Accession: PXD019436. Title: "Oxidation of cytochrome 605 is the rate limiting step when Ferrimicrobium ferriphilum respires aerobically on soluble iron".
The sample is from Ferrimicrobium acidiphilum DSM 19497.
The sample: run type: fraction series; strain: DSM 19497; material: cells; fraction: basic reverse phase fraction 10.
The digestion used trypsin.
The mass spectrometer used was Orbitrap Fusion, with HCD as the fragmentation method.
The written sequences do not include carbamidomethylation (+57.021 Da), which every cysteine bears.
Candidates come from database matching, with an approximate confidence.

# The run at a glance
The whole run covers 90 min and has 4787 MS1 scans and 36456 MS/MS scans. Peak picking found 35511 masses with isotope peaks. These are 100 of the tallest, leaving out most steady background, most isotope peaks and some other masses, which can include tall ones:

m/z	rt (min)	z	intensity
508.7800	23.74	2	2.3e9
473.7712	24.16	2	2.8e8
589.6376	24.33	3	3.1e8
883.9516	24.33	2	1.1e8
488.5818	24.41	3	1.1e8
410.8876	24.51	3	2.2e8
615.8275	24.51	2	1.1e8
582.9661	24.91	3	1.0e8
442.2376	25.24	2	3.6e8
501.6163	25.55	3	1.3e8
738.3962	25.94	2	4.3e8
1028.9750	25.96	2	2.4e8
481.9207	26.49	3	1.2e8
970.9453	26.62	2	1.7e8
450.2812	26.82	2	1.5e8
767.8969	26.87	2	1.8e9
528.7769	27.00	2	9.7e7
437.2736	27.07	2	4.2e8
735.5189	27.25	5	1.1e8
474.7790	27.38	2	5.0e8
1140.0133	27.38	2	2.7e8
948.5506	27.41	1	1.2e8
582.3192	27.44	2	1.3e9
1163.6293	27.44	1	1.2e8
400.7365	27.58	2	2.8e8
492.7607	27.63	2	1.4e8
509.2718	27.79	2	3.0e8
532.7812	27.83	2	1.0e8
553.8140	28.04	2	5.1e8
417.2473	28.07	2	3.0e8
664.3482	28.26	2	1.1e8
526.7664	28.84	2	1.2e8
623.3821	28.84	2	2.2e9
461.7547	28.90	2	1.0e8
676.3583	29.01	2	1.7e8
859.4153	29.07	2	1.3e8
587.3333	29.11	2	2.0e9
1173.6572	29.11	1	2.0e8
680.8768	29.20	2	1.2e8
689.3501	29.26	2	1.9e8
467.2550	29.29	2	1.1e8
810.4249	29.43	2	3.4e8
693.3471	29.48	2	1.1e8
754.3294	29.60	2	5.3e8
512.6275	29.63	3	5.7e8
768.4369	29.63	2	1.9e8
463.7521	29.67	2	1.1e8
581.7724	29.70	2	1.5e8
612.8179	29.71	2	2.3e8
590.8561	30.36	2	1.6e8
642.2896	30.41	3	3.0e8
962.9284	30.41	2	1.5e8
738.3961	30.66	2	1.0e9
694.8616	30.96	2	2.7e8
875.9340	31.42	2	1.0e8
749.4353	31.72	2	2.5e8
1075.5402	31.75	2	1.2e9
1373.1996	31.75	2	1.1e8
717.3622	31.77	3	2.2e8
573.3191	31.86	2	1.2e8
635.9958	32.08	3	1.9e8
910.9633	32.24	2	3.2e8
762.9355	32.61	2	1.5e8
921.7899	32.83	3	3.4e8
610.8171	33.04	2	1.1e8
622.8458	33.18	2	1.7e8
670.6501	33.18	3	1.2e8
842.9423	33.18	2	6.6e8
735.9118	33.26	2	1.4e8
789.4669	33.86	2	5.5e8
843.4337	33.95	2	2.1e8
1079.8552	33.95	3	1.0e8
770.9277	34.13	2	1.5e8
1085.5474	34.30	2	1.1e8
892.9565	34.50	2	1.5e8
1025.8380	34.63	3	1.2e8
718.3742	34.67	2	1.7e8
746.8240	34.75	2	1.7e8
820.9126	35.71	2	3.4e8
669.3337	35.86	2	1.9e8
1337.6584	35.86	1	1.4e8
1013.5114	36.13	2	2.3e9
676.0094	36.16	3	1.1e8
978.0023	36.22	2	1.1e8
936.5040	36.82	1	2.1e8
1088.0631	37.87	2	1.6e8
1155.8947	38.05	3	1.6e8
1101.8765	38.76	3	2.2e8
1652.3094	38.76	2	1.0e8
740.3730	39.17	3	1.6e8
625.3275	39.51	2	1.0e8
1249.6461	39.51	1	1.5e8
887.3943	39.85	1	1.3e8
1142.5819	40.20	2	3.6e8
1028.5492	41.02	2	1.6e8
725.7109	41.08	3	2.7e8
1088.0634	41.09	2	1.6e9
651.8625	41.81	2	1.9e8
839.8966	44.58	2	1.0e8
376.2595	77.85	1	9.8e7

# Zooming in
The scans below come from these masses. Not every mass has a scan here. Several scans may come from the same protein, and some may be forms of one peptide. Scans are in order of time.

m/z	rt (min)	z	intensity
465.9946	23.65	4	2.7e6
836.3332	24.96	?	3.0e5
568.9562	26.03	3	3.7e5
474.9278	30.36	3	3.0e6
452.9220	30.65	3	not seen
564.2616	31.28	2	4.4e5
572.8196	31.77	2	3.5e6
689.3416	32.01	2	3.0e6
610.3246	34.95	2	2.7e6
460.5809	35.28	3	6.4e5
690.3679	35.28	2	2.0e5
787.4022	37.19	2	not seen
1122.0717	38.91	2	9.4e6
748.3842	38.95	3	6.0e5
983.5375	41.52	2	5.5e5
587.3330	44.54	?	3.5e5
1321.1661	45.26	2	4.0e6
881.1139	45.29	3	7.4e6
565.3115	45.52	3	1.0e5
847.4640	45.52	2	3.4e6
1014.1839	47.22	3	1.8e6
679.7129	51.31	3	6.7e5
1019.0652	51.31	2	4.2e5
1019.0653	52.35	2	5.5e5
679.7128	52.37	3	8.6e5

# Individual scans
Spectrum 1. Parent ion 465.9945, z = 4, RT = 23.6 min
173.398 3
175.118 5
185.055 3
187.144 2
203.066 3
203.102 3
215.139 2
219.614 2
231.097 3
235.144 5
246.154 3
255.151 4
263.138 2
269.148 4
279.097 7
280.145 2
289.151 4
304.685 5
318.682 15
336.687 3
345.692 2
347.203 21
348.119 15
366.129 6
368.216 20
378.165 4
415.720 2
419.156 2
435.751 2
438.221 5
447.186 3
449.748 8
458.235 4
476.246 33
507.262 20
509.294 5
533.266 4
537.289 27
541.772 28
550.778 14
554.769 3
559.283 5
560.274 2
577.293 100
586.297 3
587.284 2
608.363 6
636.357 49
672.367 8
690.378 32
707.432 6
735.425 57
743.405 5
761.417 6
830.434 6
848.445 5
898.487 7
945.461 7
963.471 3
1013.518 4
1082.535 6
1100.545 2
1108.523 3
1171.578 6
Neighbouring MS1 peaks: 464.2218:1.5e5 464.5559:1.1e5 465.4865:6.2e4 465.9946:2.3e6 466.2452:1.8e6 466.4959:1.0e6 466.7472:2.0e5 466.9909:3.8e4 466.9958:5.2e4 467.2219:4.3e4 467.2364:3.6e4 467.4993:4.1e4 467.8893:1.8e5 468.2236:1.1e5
Peptide: RHGSVVVYDSALTETAR 99%
Protein: T4-like virus tail tube protein gp19 (FEAC_09130, A0A0D8FVS7)
Annotated peaks: y1 (175.118); DS-18 internal (185.055); LT-28 internal (187.144); DS internal (203.066); TE-28 internal (203.102); LT internal (215.139); b4^2 (219.614); TE internal (231.097); VY-28 internal (235.144); y2 (246.154); VY internal (263.138); b5^2 (269.148); YD internal (279.097); y5-18^2 (280.145); y5^2 (289.151); b6^2 (318.682); y6-18^2 (336.687); y6^2 (345.692); y3 (347.203); YDS-18 internal (348.119); YDS internal (366.129); b7^2 (368.216); VYD internal (378.165); y8-18^2 (415.720); b4 (438.221); b8^2 (449.748); y4-18 (458.235); y4 (476.246); b9^2 (507.262); a5 (509.294); b5 (537.289); b10-18^2 (541.772); b10^2 (550.778); y10-18^2 (554.769); y5-18 (559.283); y5 (577.293); b11^2 (586.297); a6 (608.363); b6 (636.357); y6-18 (672.367); y6 (690.378); a7 (707.432); b7 (735.425); y7-18 (743.405); y7 (761.417); y8-18 (830.434); y8 (848.445); b8 (898.487); y9-18 (945.461); y9 (963.471); b9 (1013.518); b10-18 (1082.535); b10 (1100.545); y10-18 (1108.523); b11 (1171.578)

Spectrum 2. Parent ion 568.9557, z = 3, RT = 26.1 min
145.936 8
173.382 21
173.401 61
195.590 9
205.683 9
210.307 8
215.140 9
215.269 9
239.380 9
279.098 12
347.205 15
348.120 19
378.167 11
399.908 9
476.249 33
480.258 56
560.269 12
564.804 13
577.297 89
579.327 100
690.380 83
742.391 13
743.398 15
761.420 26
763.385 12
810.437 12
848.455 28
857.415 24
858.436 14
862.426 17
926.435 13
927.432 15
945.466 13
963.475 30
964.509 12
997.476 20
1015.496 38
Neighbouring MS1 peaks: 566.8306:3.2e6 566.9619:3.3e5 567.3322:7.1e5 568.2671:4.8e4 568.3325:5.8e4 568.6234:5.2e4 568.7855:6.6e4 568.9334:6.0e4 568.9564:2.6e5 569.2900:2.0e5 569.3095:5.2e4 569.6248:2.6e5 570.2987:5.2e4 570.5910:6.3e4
Relative to scan 1, the neutral mass is about 156.10 Da lighter. Shared peaks include that scan's y3, y4, y5, y6, y7, y8 and y9. Moved by the same mass: that scan's b6 to 480.258 (b5 here), b7 to 579.327 (b6 here), b8 to 742.391 (b7 here), b9 to 857.415 (b8 here), b11 to 1015.496 (b10 here).
Peptide: HGSVVVYDSALTETAR 99%
Protein: T4-like virus tail tube protein gp19 (FEAC_09130, A0A0D8FVS7)
Annotated peaks: LT internal (215.140); YD internal (279.098); y3 (347.205); VYD internal (378.167); y4 (476.249); b5 (480.258); y5-17 (560.269); y5 (577.297); b6 (579.327); y6 (690.380); b7 (742.391); y7 (761.420); y8 (848.455); b8 (857.415); b9-18 (926.435); b9-18 M+1 (927.432); y9-18 (945.466); y9 (963.475); b10-18 (997.476); b10 (1015.496)

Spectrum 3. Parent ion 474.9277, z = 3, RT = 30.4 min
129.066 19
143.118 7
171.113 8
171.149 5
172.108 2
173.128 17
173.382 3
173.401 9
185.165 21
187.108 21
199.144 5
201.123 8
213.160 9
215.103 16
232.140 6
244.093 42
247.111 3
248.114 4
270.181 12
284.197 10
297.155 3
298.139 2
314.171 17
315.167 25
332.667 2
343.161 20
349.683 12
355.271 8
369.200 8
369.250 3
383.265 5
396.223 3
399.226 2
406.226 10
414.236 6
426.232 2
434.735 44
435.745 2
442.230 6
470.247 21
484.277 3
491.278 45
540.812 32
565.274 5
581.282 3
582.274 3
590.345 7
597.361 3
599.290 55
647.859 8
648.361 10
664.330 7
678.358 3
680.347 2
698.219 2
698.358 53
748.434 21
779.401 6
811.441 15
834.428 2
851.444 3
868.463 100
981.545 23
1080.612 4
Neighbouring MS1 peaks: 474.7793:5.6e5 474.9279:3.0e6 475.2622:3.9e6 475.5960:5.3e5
Peptide: GADVVIGLVETHGR 99%
Protein: Sensor protein KdpD (kdpD2, A0A0D8FTI1)
Annotated peaks: b2 (129.066); IG-28 internal (143.118); IG internal (171.113); VV-28 internal (171.149); VI-28 internal (185.165); DV-28 internal (187.108); VV internal (199.144); VI internal (213.160); DV internal (215.103); y2 (232.140); b3 (244.093); VIG internal (270.181); IGL internal (284.197); DVV internal (314.171); a4 (315.167); b4 (343.161); y6^2 (349.683); y3 (369.200); VVIG internal (369.250); VIGL internal (383.265); GLVE internal (399.226); y7^2 (406.226); a5 (414.236); y8^2 (434.735); b5 (442.230); y4 (470.247); y9^2 (491.278); y10^2 (540.812); y5-18 (581.282); y11^2 (590.345); y5 (599.290); y12^2 (647.859); y12^2 M+1 (648.361); y6-18 (680.347); y6 (698.358); y7 (811.441); y8-17 (851.444); y8 (868.463); y9 (981.545); y10 (1080.612)

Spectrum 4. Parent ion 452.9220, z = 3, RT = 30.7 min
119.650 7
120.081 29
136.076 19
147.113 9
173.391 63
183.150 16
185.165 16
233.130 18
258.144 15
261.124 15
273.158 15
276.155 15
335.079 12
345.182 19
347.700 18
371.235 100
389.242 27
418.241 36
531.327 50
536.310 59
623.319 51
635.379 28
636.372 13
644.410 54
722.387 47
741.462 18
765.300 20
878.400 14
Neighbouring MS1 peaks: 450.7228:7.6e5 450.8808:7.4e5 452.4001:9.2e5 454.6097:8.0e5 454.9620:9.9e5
Peptide: LSHDLGVVFIEK 99%
Protein: Sensor protein KdpD (kdpD2, A0A0D8FTI1)
Annotated peaks: immonium F (120.081); y1 (147.113); y2-18 (258.144); y2 (276.155); y3 (389.242); y4 (536.310); b6 (623.319); y5 (635.379); b7 (722.387)

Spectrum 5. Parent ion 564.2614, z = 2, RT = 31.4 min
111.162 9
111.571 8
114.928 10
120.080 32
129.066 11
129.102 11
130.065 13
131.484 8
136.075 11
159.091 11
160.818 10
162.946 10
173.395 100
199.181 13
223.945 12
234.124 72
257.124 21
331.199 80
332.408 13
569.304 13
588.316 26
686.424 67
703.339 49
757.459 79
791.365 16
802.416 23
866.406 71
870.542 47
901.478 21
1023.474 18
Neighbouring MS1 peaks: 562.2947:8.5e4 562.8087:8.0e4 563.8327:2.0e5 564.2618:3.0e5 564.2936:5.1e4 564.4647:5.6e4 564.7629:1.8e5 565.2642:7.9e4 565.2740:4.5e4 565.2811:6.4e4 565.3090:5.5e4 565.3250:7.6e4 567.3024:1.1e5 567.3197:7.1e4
Peptide: NFYDAWPSK 99%
Protein: T4-like virus tail tube protein gp19 (FEAC_09130, A0A0D8FVS7)
Annotated peaks: immonium F (120.080); y1-18 (129.102); immonium Y (136.075); immonium W (159.091); a2 (234.124); y3 (331.199); y5 (588.316); y6 (703.339); y7 (866.406)

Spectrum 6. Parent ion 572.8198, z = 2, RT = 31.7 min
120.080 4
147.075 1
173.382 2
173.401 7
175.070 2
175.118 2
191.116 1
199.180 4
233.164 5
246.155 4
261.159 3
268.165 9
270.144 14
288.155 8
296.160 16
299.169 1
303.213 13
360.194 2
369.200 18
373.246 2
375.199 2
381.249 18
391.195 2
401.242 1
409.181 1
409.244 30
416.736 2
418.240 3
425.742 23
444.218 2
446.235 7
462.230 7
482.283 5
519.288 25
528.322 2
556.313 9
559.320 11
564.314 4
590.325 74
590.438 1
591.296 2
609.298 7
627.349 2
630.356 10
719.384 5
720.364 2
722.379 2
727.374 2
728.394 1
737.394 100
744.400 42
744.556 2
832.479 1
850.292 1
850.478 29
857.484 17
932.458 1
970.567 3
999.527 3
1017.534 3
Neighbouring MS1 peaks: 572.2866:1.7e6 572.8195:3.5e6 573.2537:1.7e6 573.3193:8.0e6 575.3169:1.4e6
Peptide: SSLINAIAEAR 99%
Protein: GTPase Era (era, A0A0D8FRS9)
Annotated peaks: a2 (147.075); b2 (175.070); y1 (175.118); y2 (246.155); b3-18 (270.144); b3 (288.155); INA internal (299.169); a4 (373.246); y3 (375.199); b4 (401.242); y4 (446.235); y5 (559.320); y6 (630.356); y7-17 (727.374); y7 (744.400); y8 (857.484); y9 (970.567)

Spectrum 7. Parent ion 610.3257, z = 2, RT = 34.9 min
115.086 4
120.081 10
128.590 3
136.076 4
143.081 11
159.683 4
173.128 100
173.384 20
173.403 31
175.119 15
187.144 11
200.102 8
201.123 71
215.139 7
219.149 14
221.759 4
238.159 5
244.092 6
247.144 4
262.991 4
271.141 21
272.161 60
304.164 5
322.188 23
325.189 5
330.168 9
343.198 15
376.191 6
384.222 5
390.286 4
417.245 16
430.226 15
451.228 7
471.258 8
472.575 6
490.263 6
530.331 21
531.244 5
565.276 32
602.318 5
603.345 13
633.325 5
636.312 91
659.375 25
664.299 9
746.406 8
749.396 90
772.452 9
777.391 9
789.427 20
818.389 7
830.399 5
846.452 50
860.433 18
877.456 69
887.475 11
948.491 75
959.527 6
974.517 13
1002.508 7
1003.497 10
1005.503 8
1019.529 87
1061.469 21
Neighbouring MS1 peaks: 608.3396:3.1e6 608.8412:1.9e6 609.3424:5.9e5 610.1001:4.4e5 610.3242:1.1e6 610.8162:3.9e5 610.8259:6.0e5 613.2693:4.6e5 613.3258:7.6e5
Peptide: SLAAQLANEFR 99%
Protein: UvrABC system protein B (uvrB2, A0A0D8FUI3)
Annotated peaks: AA-28 internal (115.086); immonium F (120.081); AA internal (143.081); a2 (173.128); y1 (175.119); AQ internal (200.102); b2 (201.123); NE internal (244.092); AAQ internal (271.141); b3 (272.161); y2 (322.188); b4-18 (325.189); b4 (343.198); LAAQ internal (384.222); y7-18^2 (430.226); y3 (451.228); b5 (471.258); y4 (565.276); y5 (636.312); y6 (749.396); y7-17 (860.433); y7 (877.456); y8 (948.491); y9-17 (1002.508); y9 (1019.529)

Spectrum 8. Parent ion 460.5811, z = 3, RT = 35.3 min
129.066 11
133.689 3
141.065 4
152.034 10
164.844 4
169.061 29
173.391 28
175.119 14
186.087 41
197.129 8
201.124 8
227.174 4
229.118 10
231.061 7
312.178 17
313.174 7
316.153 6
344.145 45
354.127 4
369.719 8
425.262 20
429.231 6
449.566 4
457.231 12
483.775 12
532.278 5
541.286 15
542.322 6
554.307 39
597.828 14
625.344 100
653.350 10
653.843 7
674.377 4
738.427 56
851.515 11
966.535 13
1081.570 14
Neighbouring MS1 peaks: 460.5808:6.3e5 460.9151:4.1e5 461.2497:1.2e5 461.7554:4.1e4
Peptide: GQIDDLLAEIHR 99%
Protein: UvrABC system protein B (uvrB2, A0A0D8FUI3)
Annotated peaks: b2-17 (169.061); y1 (175.119); b2 (186.087); ID-28 internal (201.124); LL internal (227.174); ID internal (229.118); DD internal (231.061); y2 (312.178); y5^2 (313.174); IDD internal (344.145); y6^2 (369.719); y3 (425.262); IDDL internal (457.231); y8^2 (483.775); y9-18^2 (532.278); y9^2 (541.286); y4 (554.307); y10^2 (597.828); y5 (625.344); y11-17^2 (653.350); y6 (738.427); y7 (851.515); y8 (966.535); y9 (1081.570)

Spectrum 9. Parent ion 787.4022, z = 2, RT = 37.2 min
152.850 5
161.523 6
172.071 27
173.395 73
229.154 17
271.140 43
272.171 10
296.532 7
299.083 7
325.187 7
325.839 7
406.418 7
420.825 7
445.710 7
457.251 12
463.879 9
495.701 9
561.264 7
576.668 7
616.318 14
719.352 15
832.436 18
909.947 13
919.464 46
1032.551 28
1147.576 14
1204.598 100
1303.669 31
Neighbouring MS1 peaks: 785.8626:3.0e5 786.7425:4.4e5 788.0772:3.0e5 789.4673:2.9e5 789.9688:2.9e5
Peptide: GNVVGDLSLFDNAPR 99%
Protein: cAMP receptor protein (crp, A0A0D8FV56)
Annotated peaks: b2 (172.071); b3 (271.140); y2 (272.171); y4 (457.251); y6 (719.352); y7 (832.436); y8 (919.464); y9 (1032.551); y10 (1147.576); y11 (1204.598); y12 (1303.669)

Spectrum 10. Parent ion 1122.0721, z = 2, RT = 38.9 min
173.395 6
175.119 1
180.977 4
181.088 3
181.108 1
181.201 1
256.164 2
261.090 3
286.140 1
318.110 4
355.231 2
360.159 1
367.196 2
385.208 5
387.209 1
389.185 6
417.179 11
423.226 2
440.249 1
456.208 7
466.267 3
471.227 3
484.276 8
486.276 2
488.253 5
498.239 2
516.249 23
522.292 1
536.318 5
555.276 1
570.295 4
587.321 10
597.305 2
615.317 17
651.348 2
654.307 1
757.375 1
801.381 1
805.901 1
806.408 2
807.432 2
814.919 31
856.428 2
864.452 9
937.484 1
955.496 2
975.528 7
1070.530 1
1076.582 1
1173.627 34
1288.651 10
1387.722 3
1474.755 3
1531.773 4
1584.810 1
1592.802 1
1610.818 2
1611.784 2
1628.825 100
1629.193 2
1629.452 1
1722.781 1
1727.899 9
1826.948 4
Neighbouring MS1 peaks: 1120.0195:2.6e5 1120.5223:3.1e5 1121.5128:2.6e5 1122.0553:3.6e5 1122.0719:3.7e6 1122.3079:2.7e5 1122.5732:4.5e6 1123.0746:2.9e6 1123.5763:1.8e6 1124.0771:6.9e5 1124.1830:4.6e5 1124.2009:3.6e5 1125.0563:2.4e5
Peptide: MEGVVVPGSVDPTPAGVDFTIR 99%
Protein: Cytochrome c-type biogenesis protein CcmE (ccmE, A0A0D8FTD1)
Annotated peaks: y1 (175.119); GVV internal (256.164); b2 (261.090); EGV internal (286.140); b3 (318.110); PTPA internal (367.196); EGVV internal (385.208); a4 (389.185); b4 (417.179); PGSVD internal (456.208); a5 (488.253); b5-18 (498.239); b5 (516.249); y4 (536.318); y11^2 (587.321); b6-18 (597.305); b6 (615.317); y5 (651.348); y15-18^2 (757.375); y16-18^2 (805.901); y16-17^2 (806.408); y7 (807.432); y16^2 (814.919); b9 (856.428); y17^2 (864.452); b10-18 (937.484); b10 (955.496); y9 (975.528); b11 (1070.530); y10 (1076.582); y11 (1173.627); y12 (1288.651); y13 (1387.722); y14 (1474.755); y15 (1531.773); b17 (1592.802); y16-18 (1610.818); y16-17 (1611.784); y16 (1628.825); y17 (1727.899); y18 (1826.948)

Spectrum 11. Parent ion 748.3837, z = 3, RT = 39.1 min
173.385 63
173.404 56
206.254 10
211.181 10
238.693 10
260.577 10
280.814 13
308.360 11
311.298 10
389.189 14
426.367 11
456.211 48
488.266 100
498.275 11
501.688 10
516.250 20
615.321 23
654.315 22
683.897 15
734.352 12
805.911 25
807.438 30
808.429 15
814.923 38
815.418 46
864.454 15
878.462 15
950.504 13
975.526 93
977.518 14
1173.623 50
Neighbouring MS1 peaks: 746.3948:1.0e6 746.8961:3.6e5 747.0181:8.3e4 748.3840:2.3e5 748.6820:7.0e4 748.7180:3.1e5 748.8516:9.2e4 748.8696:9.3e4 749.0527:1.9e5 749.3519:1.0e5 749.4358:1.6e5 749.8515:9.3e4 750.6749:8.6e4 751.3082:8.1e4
Same neutral mass as scan 10, at another charge and at about the same time. The peaks in common include that scan's b5, b6, y7, y9, y11, y16^2 and y17^2.
Peptide: MEGVVVPGSVDPTPAGVDFTIR 90%
Protein: Cytochrome c-type biogenesis protein CcmE (ccmE, A0A0D8FTD1)
Annotated peaks: PGSVD internal (456.211); y9^2 (488.266); b5 (516.250); b6 (615.321); y16-18^2 (805.911); y7 (807.438); y16^2 (814.923); y16^2 M+1 (815.418); y17^2 (864.454); y8 (878.462); y9 (975.526); y11 (1173.623)

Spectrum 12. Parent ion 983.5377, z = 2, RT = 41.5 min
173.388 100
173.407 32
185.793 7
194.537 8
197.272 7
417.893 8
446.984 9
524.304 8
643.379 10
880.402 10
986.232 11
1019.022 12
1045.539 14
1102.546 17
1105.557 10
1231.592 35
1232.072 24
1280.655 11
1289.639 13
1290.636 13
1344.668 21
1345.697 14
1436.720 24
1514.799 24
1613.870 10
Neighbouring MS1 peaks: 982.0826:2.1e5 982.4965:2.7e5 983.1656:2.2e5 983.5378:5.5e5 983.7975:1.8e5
Peptide: GPVVVGIIEGPAQ[+0.9840]VVEM[+15.9949]VR 75%
Protein: Nucleoside diphosphate kinase (ndk, A0A0D8FYY3), if the peptide is right
Annotated peaks: y9 (1045.539); y10 (1102.546); y11 (1231.592); y12 (1344.668); y14 (1514.799); y15 (1613.870)

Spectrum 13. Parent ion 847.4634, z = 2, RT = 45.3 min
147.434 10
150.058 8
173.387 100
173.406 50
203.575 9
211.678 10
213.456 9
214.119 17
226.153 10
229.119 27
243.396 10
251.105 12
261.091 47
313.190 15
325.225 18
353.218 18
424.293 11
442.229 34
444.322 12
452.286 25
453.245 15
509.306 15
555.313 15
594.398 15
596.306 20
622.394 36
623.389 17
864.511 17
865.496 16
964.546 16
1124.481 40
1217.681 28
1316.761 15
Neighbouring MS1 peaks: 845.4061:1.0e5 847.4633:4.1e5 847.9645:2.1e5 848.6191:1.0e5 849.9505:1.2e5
Peptide: GPVVVGIIEGPAQVVEM 99%
Protein: Nucleoside diphosphate kinase (ndk, A0A0D8FYY3)
Annotated peaks: y1 (150.058); a3 (226.153); y2-18 (261.091); a4 (325.225); b4 (353.218); a5 (424.293); b5 (452.286); b6 (509.306); a7 (594.398); b7 (622.394); b9 (864.511); b13 (1217.681); b14 (1316.761)

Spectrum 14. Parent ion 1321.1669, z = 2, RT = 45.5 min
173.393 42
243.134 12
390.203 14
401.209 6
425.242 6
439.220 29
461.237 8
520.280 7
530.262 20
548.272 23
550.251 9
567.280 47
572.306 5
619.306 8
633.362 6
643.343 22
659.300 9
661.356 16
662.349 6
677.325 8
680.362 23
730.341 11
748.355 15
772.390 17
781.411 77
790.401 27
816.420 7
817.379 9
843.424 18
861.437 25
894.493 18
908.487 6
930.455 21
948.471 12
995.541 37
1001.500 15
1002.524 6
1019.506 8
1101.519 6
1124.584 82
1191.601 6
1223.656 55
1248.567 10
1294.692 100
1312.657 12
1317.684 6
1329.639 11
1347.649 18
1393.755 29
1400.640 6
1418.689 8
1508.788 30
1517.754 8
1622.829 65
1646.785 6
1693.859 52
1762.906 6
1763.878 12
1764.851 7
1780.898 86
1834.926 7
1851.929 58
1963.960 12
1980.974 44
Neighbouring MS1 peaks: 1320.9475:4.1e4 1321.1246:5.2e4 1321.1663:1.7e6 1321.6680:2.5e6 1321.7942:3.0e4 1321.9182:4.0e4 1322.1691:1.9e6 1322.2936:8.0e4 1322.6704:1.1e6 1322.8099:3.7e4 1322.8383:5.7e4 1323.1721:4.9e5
Peptide: IEFASLEASANDVAVETITLQYEK 99%
Protein: T4-like virus tail tube protein gp19 (FEAC_09130, A0A0D8FVS7)
Annotated peaks: b2 (243.134); b3 (390.203); y3 (439.220); b4 (461.237); a5 (520.280); b5-18 (530.262); b5 (548.272); y4-17 (550.251); y4 (567.280); a6 (633.362); b6-18 (643.343); b6 (661.356); y5-18 (662.349); y5 (680.362); b7-18 (772.390); y6 (781.411); b7 (790.401); b8-18 (843.424); b8 (861.437); y7 (894.493); b9-18 (930.455); b9 (948.471); y8 (995.541); b10-18 (1001.500); b10 (1019.506); y9 (1124.584); y22-17^2 (1191.601); y10 (1223.656); b12 (1248.567); y11 (1294.692); p-17^2 (1312.657); b13-18 (1329.639); b13 (1347.649); y12 (1393.755); b14 (1418.689); y13 (1508.788); b15 (1517.754); y14 (1622.829); b16 (1646.785); y15 (1693.859); y16-18 (1762.906); y16-17 (1763.878); y16 (1780.898); y17-17 (1834.926); y17 (1851.929); y18-17 (1963.960); y18 (1980.974)

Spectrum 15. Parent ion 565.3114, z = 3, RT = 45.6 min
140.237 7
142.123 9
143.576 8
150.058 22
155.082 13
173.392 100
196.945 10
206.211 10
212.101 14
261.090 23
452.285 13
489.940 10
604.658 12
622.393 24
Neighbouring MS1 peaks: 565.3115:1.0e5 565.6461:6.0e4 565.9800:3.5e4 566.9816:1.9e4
Same neutral mass as scan 13, in a different charge state and at about the same time. The peaks in common include scan 13's b5, b7 and y1.
Peptide: GPVVVGIIEGPAQVVEM 90%
Protein: Nucleoside diphosphate kinase (ndk, A0A0D8FYY3)
Annotated peaks: y1 (150.058); b2 (155.082); y2-18 (261.090); b5 (452.285); b7 (622.393)

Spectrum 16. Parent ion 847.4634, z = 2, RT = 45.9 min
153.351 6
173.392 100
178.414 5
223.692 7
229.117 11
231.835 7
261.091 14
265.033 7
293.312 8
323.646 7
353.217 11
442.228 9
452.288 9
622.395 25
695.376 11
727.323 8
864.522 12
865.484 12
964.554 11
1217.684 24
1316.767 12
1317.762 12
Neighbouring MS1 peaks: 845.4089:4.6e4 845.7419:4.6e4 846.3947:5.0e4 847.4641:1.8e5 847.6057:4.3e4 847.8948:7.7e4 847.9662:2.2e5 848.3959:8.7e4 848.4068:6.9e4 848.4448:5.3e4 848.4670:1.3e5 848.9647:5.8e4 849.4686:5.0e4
The same precursor as scan 13. Recurring here: scan 13's b4, b5, b7, b9, b13 and b14.
Peptide: GPVVVGIIEGPAQVVEM 90%
Protein: Nucleoside diphosphate kinase (ndk, A0A0D8FYY3)
Annotated peaks: y2-18 (261.091); b4 (353.217); b5 (452.288); b7 (622.395); b9 (864.522); b13 (1217.684); b14 (1316.767); b14 M+1 (1317.762)

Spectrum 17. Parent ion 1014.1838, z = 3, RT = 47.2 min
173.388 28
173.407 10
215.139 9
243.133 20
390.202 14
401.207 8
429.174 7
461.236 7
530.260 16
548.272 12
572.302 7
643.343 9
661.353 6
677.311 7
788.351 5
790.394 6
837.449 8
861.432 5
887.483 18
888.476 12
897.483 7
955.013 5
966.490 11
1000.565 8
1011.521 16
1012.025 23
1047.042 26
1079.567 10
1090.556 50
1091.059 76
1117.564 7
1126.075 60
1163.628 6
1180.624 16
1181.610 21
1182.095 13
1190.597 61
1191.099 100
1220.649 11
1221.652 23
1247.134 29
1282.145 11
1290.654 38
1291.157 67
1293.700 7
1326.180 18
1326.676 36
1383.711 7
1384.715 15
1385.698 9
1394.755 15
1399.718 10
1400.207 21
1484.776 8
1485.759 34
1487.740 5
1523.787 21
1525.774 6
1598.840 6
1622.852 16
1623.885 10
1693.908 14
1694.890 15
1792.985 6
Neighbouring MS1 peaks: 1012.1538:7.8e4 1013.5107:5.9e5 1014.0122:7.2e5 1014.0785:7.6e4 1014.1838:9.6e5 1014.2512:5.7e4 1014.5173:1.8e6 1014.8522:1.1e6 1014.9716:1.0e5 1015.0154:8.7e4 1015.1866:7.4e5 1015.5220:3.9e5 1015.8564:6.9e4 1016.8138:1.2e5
Compared with scan 14, this peptide measures about 399.21 Da heavier. Shared peaks include that scan's b2, b3, b4, b5, b6, b7 and b8. Shifted by that mass: scan 14's y4 to 966.490 (y7 here), y5 to 1079.567 (y8 here), y6 to 1180.624 (y9 here), y7 to 1293.700 (y10 here), y8 to 1394.755 (y11 here).
Peptide: IEFASLEASANDVAVETITLQ[+0.9840]YEKLER 98%
Protein: T4-like virus tail tube protein gp19 (FEAC_09130, A0A0D8FVS7)
Annotated peaks: a2 (215.139); b2 (243.133); b3 (390.202); b4 (461.236); b5-18 (530.260); b5 (548.272); b6-18 (643.343); b6 (661.353); b7 (790.394); y6 (837.449); b8 (861.432); y15-17^2 (888.476); y7 (966.490); y17^2 (1011.521); y17^2 M+1 (1012.025); y18^2 (1047.042); y8 (1079.567); y19^2 (1090.556); y19^2 M+1 (1091.059); y20-17^2 (1117.564); y20^2 (1126.075); y9 (1180.624); y21-18^2 (1181.610); y21-17^2 (1182.095); y21^2 (1190.597); y21^2 M+1 (1191.099); y22^2 (1247.134); y23-17^2 (1282.145); y23^2 (1290.654); y23^2 M+1 (1291.157); y10 (1293.700); y24^2 (1326.180); y24^2 M+1 (1326.676); y11 (1394.755); y25^2 (1399.718); y12 (1523.787); y13 (1622.852); y14 (1693.908); y15 (1792.985)

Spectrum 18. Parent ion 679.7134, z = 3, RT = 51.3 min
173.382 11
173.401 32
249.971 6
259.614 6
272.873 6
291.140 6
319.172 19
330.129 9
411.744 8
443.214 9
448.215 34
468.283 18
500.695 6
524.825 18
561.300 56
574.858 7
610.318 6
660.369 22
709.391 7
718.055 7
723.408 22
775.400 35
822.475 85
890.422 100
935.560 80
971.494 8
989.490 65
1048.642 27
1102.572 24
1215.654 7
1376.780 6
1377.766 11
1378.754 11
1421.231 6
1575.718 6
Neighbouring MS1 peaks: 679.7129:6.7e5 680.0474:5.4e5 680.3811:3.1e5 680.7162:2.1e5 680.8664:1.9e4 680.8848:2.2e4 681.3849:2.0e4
Peptide: LPVEQGVVILVDDVIQ[+0.9840]SGR 99%
Protein: Bifunctional protein PyrR (pyrR, A0A0D8FSU6)
Annotated peaks: y3 (319.172); VDD internal (330.129); LVDD internal (443.214); y4 (448.215); y5 (561.300); PVEQGV internal (610.318); y6 (660.369); b7 (723.408); y7 (775.400); b8 (822.475); y8 (890.422); b9 (935.560); y9 (989.490); b10 (1048.642); y10 (1102.572); y11 (1215.654); b13 (1377.766)

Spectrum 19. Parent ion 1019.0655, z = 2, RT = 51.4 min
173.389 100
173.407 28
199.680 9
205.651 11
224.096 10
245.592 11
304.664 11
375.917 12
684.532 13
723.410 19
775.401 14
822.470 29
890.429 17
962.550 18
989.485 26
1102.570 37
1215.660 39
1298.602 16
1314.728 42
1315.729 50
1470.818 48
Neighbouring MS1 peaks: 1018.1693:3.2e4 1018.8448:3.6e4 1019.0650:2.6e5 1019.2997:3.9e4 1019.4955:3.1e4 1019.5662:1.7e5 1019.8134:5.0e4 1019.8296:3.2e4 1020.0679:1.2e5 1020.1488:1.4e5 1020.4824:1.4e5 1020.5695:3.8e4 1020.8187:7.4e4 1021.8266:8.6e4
Same neutral mass as scan 18, at another charge and at about the same time. Recurring here: that scan's b7, b8, y7, y8, y9, y10 and y11.
Peptide: LPVEQGVVILVDDVIQ[+0.9840]SGR 80%
Protein: Bifunctional protein PyrR (pyrR, A0A0D8FSU6), if the peptide is right
Annotated peaks: b7 (723.410); y7 (775.401); b8 (822.470); y8 (890.429); y9 (989.485); y10 (1102.570); y11 (1215.660); y12 (1314.728); y12 M+1 (1315.729); y14 (1470.818)

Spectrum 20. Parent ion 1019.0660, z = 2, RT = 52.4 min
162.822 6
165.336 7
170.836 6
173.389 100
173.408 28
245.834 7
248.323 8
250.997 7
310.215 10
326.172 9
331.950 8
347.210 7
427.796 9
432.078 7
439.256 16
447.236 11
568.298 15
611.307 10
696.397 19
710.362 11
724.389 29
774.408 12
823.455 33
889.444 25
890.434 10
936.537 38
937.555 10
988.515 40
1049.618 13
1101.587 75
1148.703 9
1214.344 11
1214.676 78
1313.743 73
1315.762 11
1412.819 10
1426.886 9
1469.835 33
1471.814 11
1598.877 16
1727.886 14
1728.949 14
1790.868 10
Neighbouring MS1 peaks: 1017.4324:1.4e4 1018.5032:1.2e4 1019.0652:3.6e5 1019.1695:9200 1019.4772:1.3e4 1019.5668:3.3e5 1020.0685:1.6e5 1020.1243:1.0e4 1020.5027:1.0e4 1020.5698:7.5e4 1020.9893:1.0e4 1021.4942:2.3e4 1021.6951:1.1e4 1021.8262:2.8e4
Peptide: LPVEQ[+0.9840]GVVILVDDVIQSGR 99%
Protein: Bifunctional protein PyrR (pyrR, A0A0D8FSU6)
Annotated peaks: b3 (310.215); PVE internal (326.172); b4 (439.256); y4 (447.236); b5 (568.298); PVEQ[+0.9840]GV internal (611.307); a7 (696.397); b7 (724.389); y7 (774.408); b8 (823.455); y8 (889.444); b9 (936.537); y9 (988.515); b10 (1049.618); y10 (1101.587); b11 (1148.703); y11 (1214.676); y12 (1313.743); y13 (1412.819); y14 (1469.835); y15 (1598.877); y16 (1727.886)

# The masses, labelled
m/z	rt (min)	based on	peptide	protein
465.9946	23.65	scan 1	RHGSVVVYDSALTETAR	T4-like virus tail tube protein gp19 (A0A0D8FVS7)
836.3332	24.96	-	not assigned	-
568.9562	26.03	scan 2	HGSVVVYDSALTETAR	T4-like virus tail tube protein gp19 (A0A0D8FVS7)
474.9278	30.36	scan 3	GADVVIGLVETHGR	kdpD2
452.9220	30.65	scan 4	LSHDLGVVFIEK	kdpD2
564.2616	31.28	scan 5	NFYDAWPSK	T4-like virus tail tube protein gp19 (A0A0D8FVS7)
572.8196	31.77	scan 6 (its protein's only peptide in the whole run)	SSLINAIAEAR	era (rests on one peptide)
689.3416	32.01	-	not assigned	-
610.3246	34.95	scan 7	SLAAQLANEFR	uvrB2
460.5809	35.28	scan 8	GQIDDLLAEIHR	uvrB2
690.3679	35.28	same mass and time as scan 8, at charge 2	GQIDDLLAEIHR	uvrB2
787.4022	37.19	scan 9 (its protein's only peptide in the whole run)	GNVVGDLSLFDNAPR	crp (rests on one peptide)
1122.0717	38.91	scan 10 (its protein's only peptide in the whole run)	MEGVVVPGSVDPTPAGVDFTIR	ccmE (rests on one peptide)
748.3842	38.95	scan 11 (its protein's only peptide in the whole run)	MEGVVVPGSVDPTPAGVDFTIR	ccmE (rests on one peptide)
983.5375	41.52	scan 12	GPVVVGIIEGPAQ[+0.9840]VVEM[+15.9949]VR (uncertain)	ndk, if the peptide is right
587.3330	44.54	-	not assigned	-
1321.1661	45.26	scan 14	IEFASLEASANDVAVETITLQYEK	T4-like virus tail tube protein gp19 (A0A0D8FVS7)
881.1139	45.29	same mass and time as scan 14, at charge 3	IEFASLEASANDVAVETITLQYEK	T4-like virus tail tube protein gp19 (A0A0D8FVS7)
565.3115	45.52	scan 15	GPVVVGIIEGPAQVVEM	ndk
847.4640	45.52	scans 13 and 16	GPVVVGIIEGPAQVVEM	ndk
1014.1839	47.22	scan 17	IEFASLEASANDVAVETITLQ[+0.9840]YEKLER	T4-like virus tail tube protein gp19 (A0A0D8FVS7)
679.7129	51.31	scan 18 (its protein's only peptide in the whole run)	LPVEQGVVILVDDVIQ[+0.9840]SGR	pyrR (rests on one peptide)
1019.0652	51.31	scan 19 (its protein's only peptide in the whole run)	LPVEQGVVILVDDVIQ[+0.9840]SGR (uncertain)	pyrR, if the peptide is right (rests on one peptide)
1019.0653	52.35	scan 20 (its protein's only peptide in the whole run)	LPVEQ[+0.9840]GVVILVDDVIQSGR	pyrR (rests on one peptide)
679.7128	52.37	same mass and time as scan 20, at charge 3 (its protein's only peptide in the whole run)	LPVEQ[+0.9840]GVVILVDDVIQSGR	pyrR (rests on one peptide)

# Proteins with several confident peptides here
- Scans 1, 2, 5, 14 and 17: 5 peptides of T4-like virus tail tube protein gp19 (FEAC_09130, A0A0D8FVS7). These scans cover residues 105-121 and 123-158 of its 160 residues.
- Scans 3 and 4: 2 peptides of Sensor protein KdpD (kdpD2, A0A0D8FTI1). These scans cover residues 42-55 and 297-308 of its 380 residues.
- Scans 7 and 8: 2 peptides of UvrABC system protein B (uvrB2, A0A0D8FUI3). These scans cover residues 67-77 and 427-438 of its 661 residues.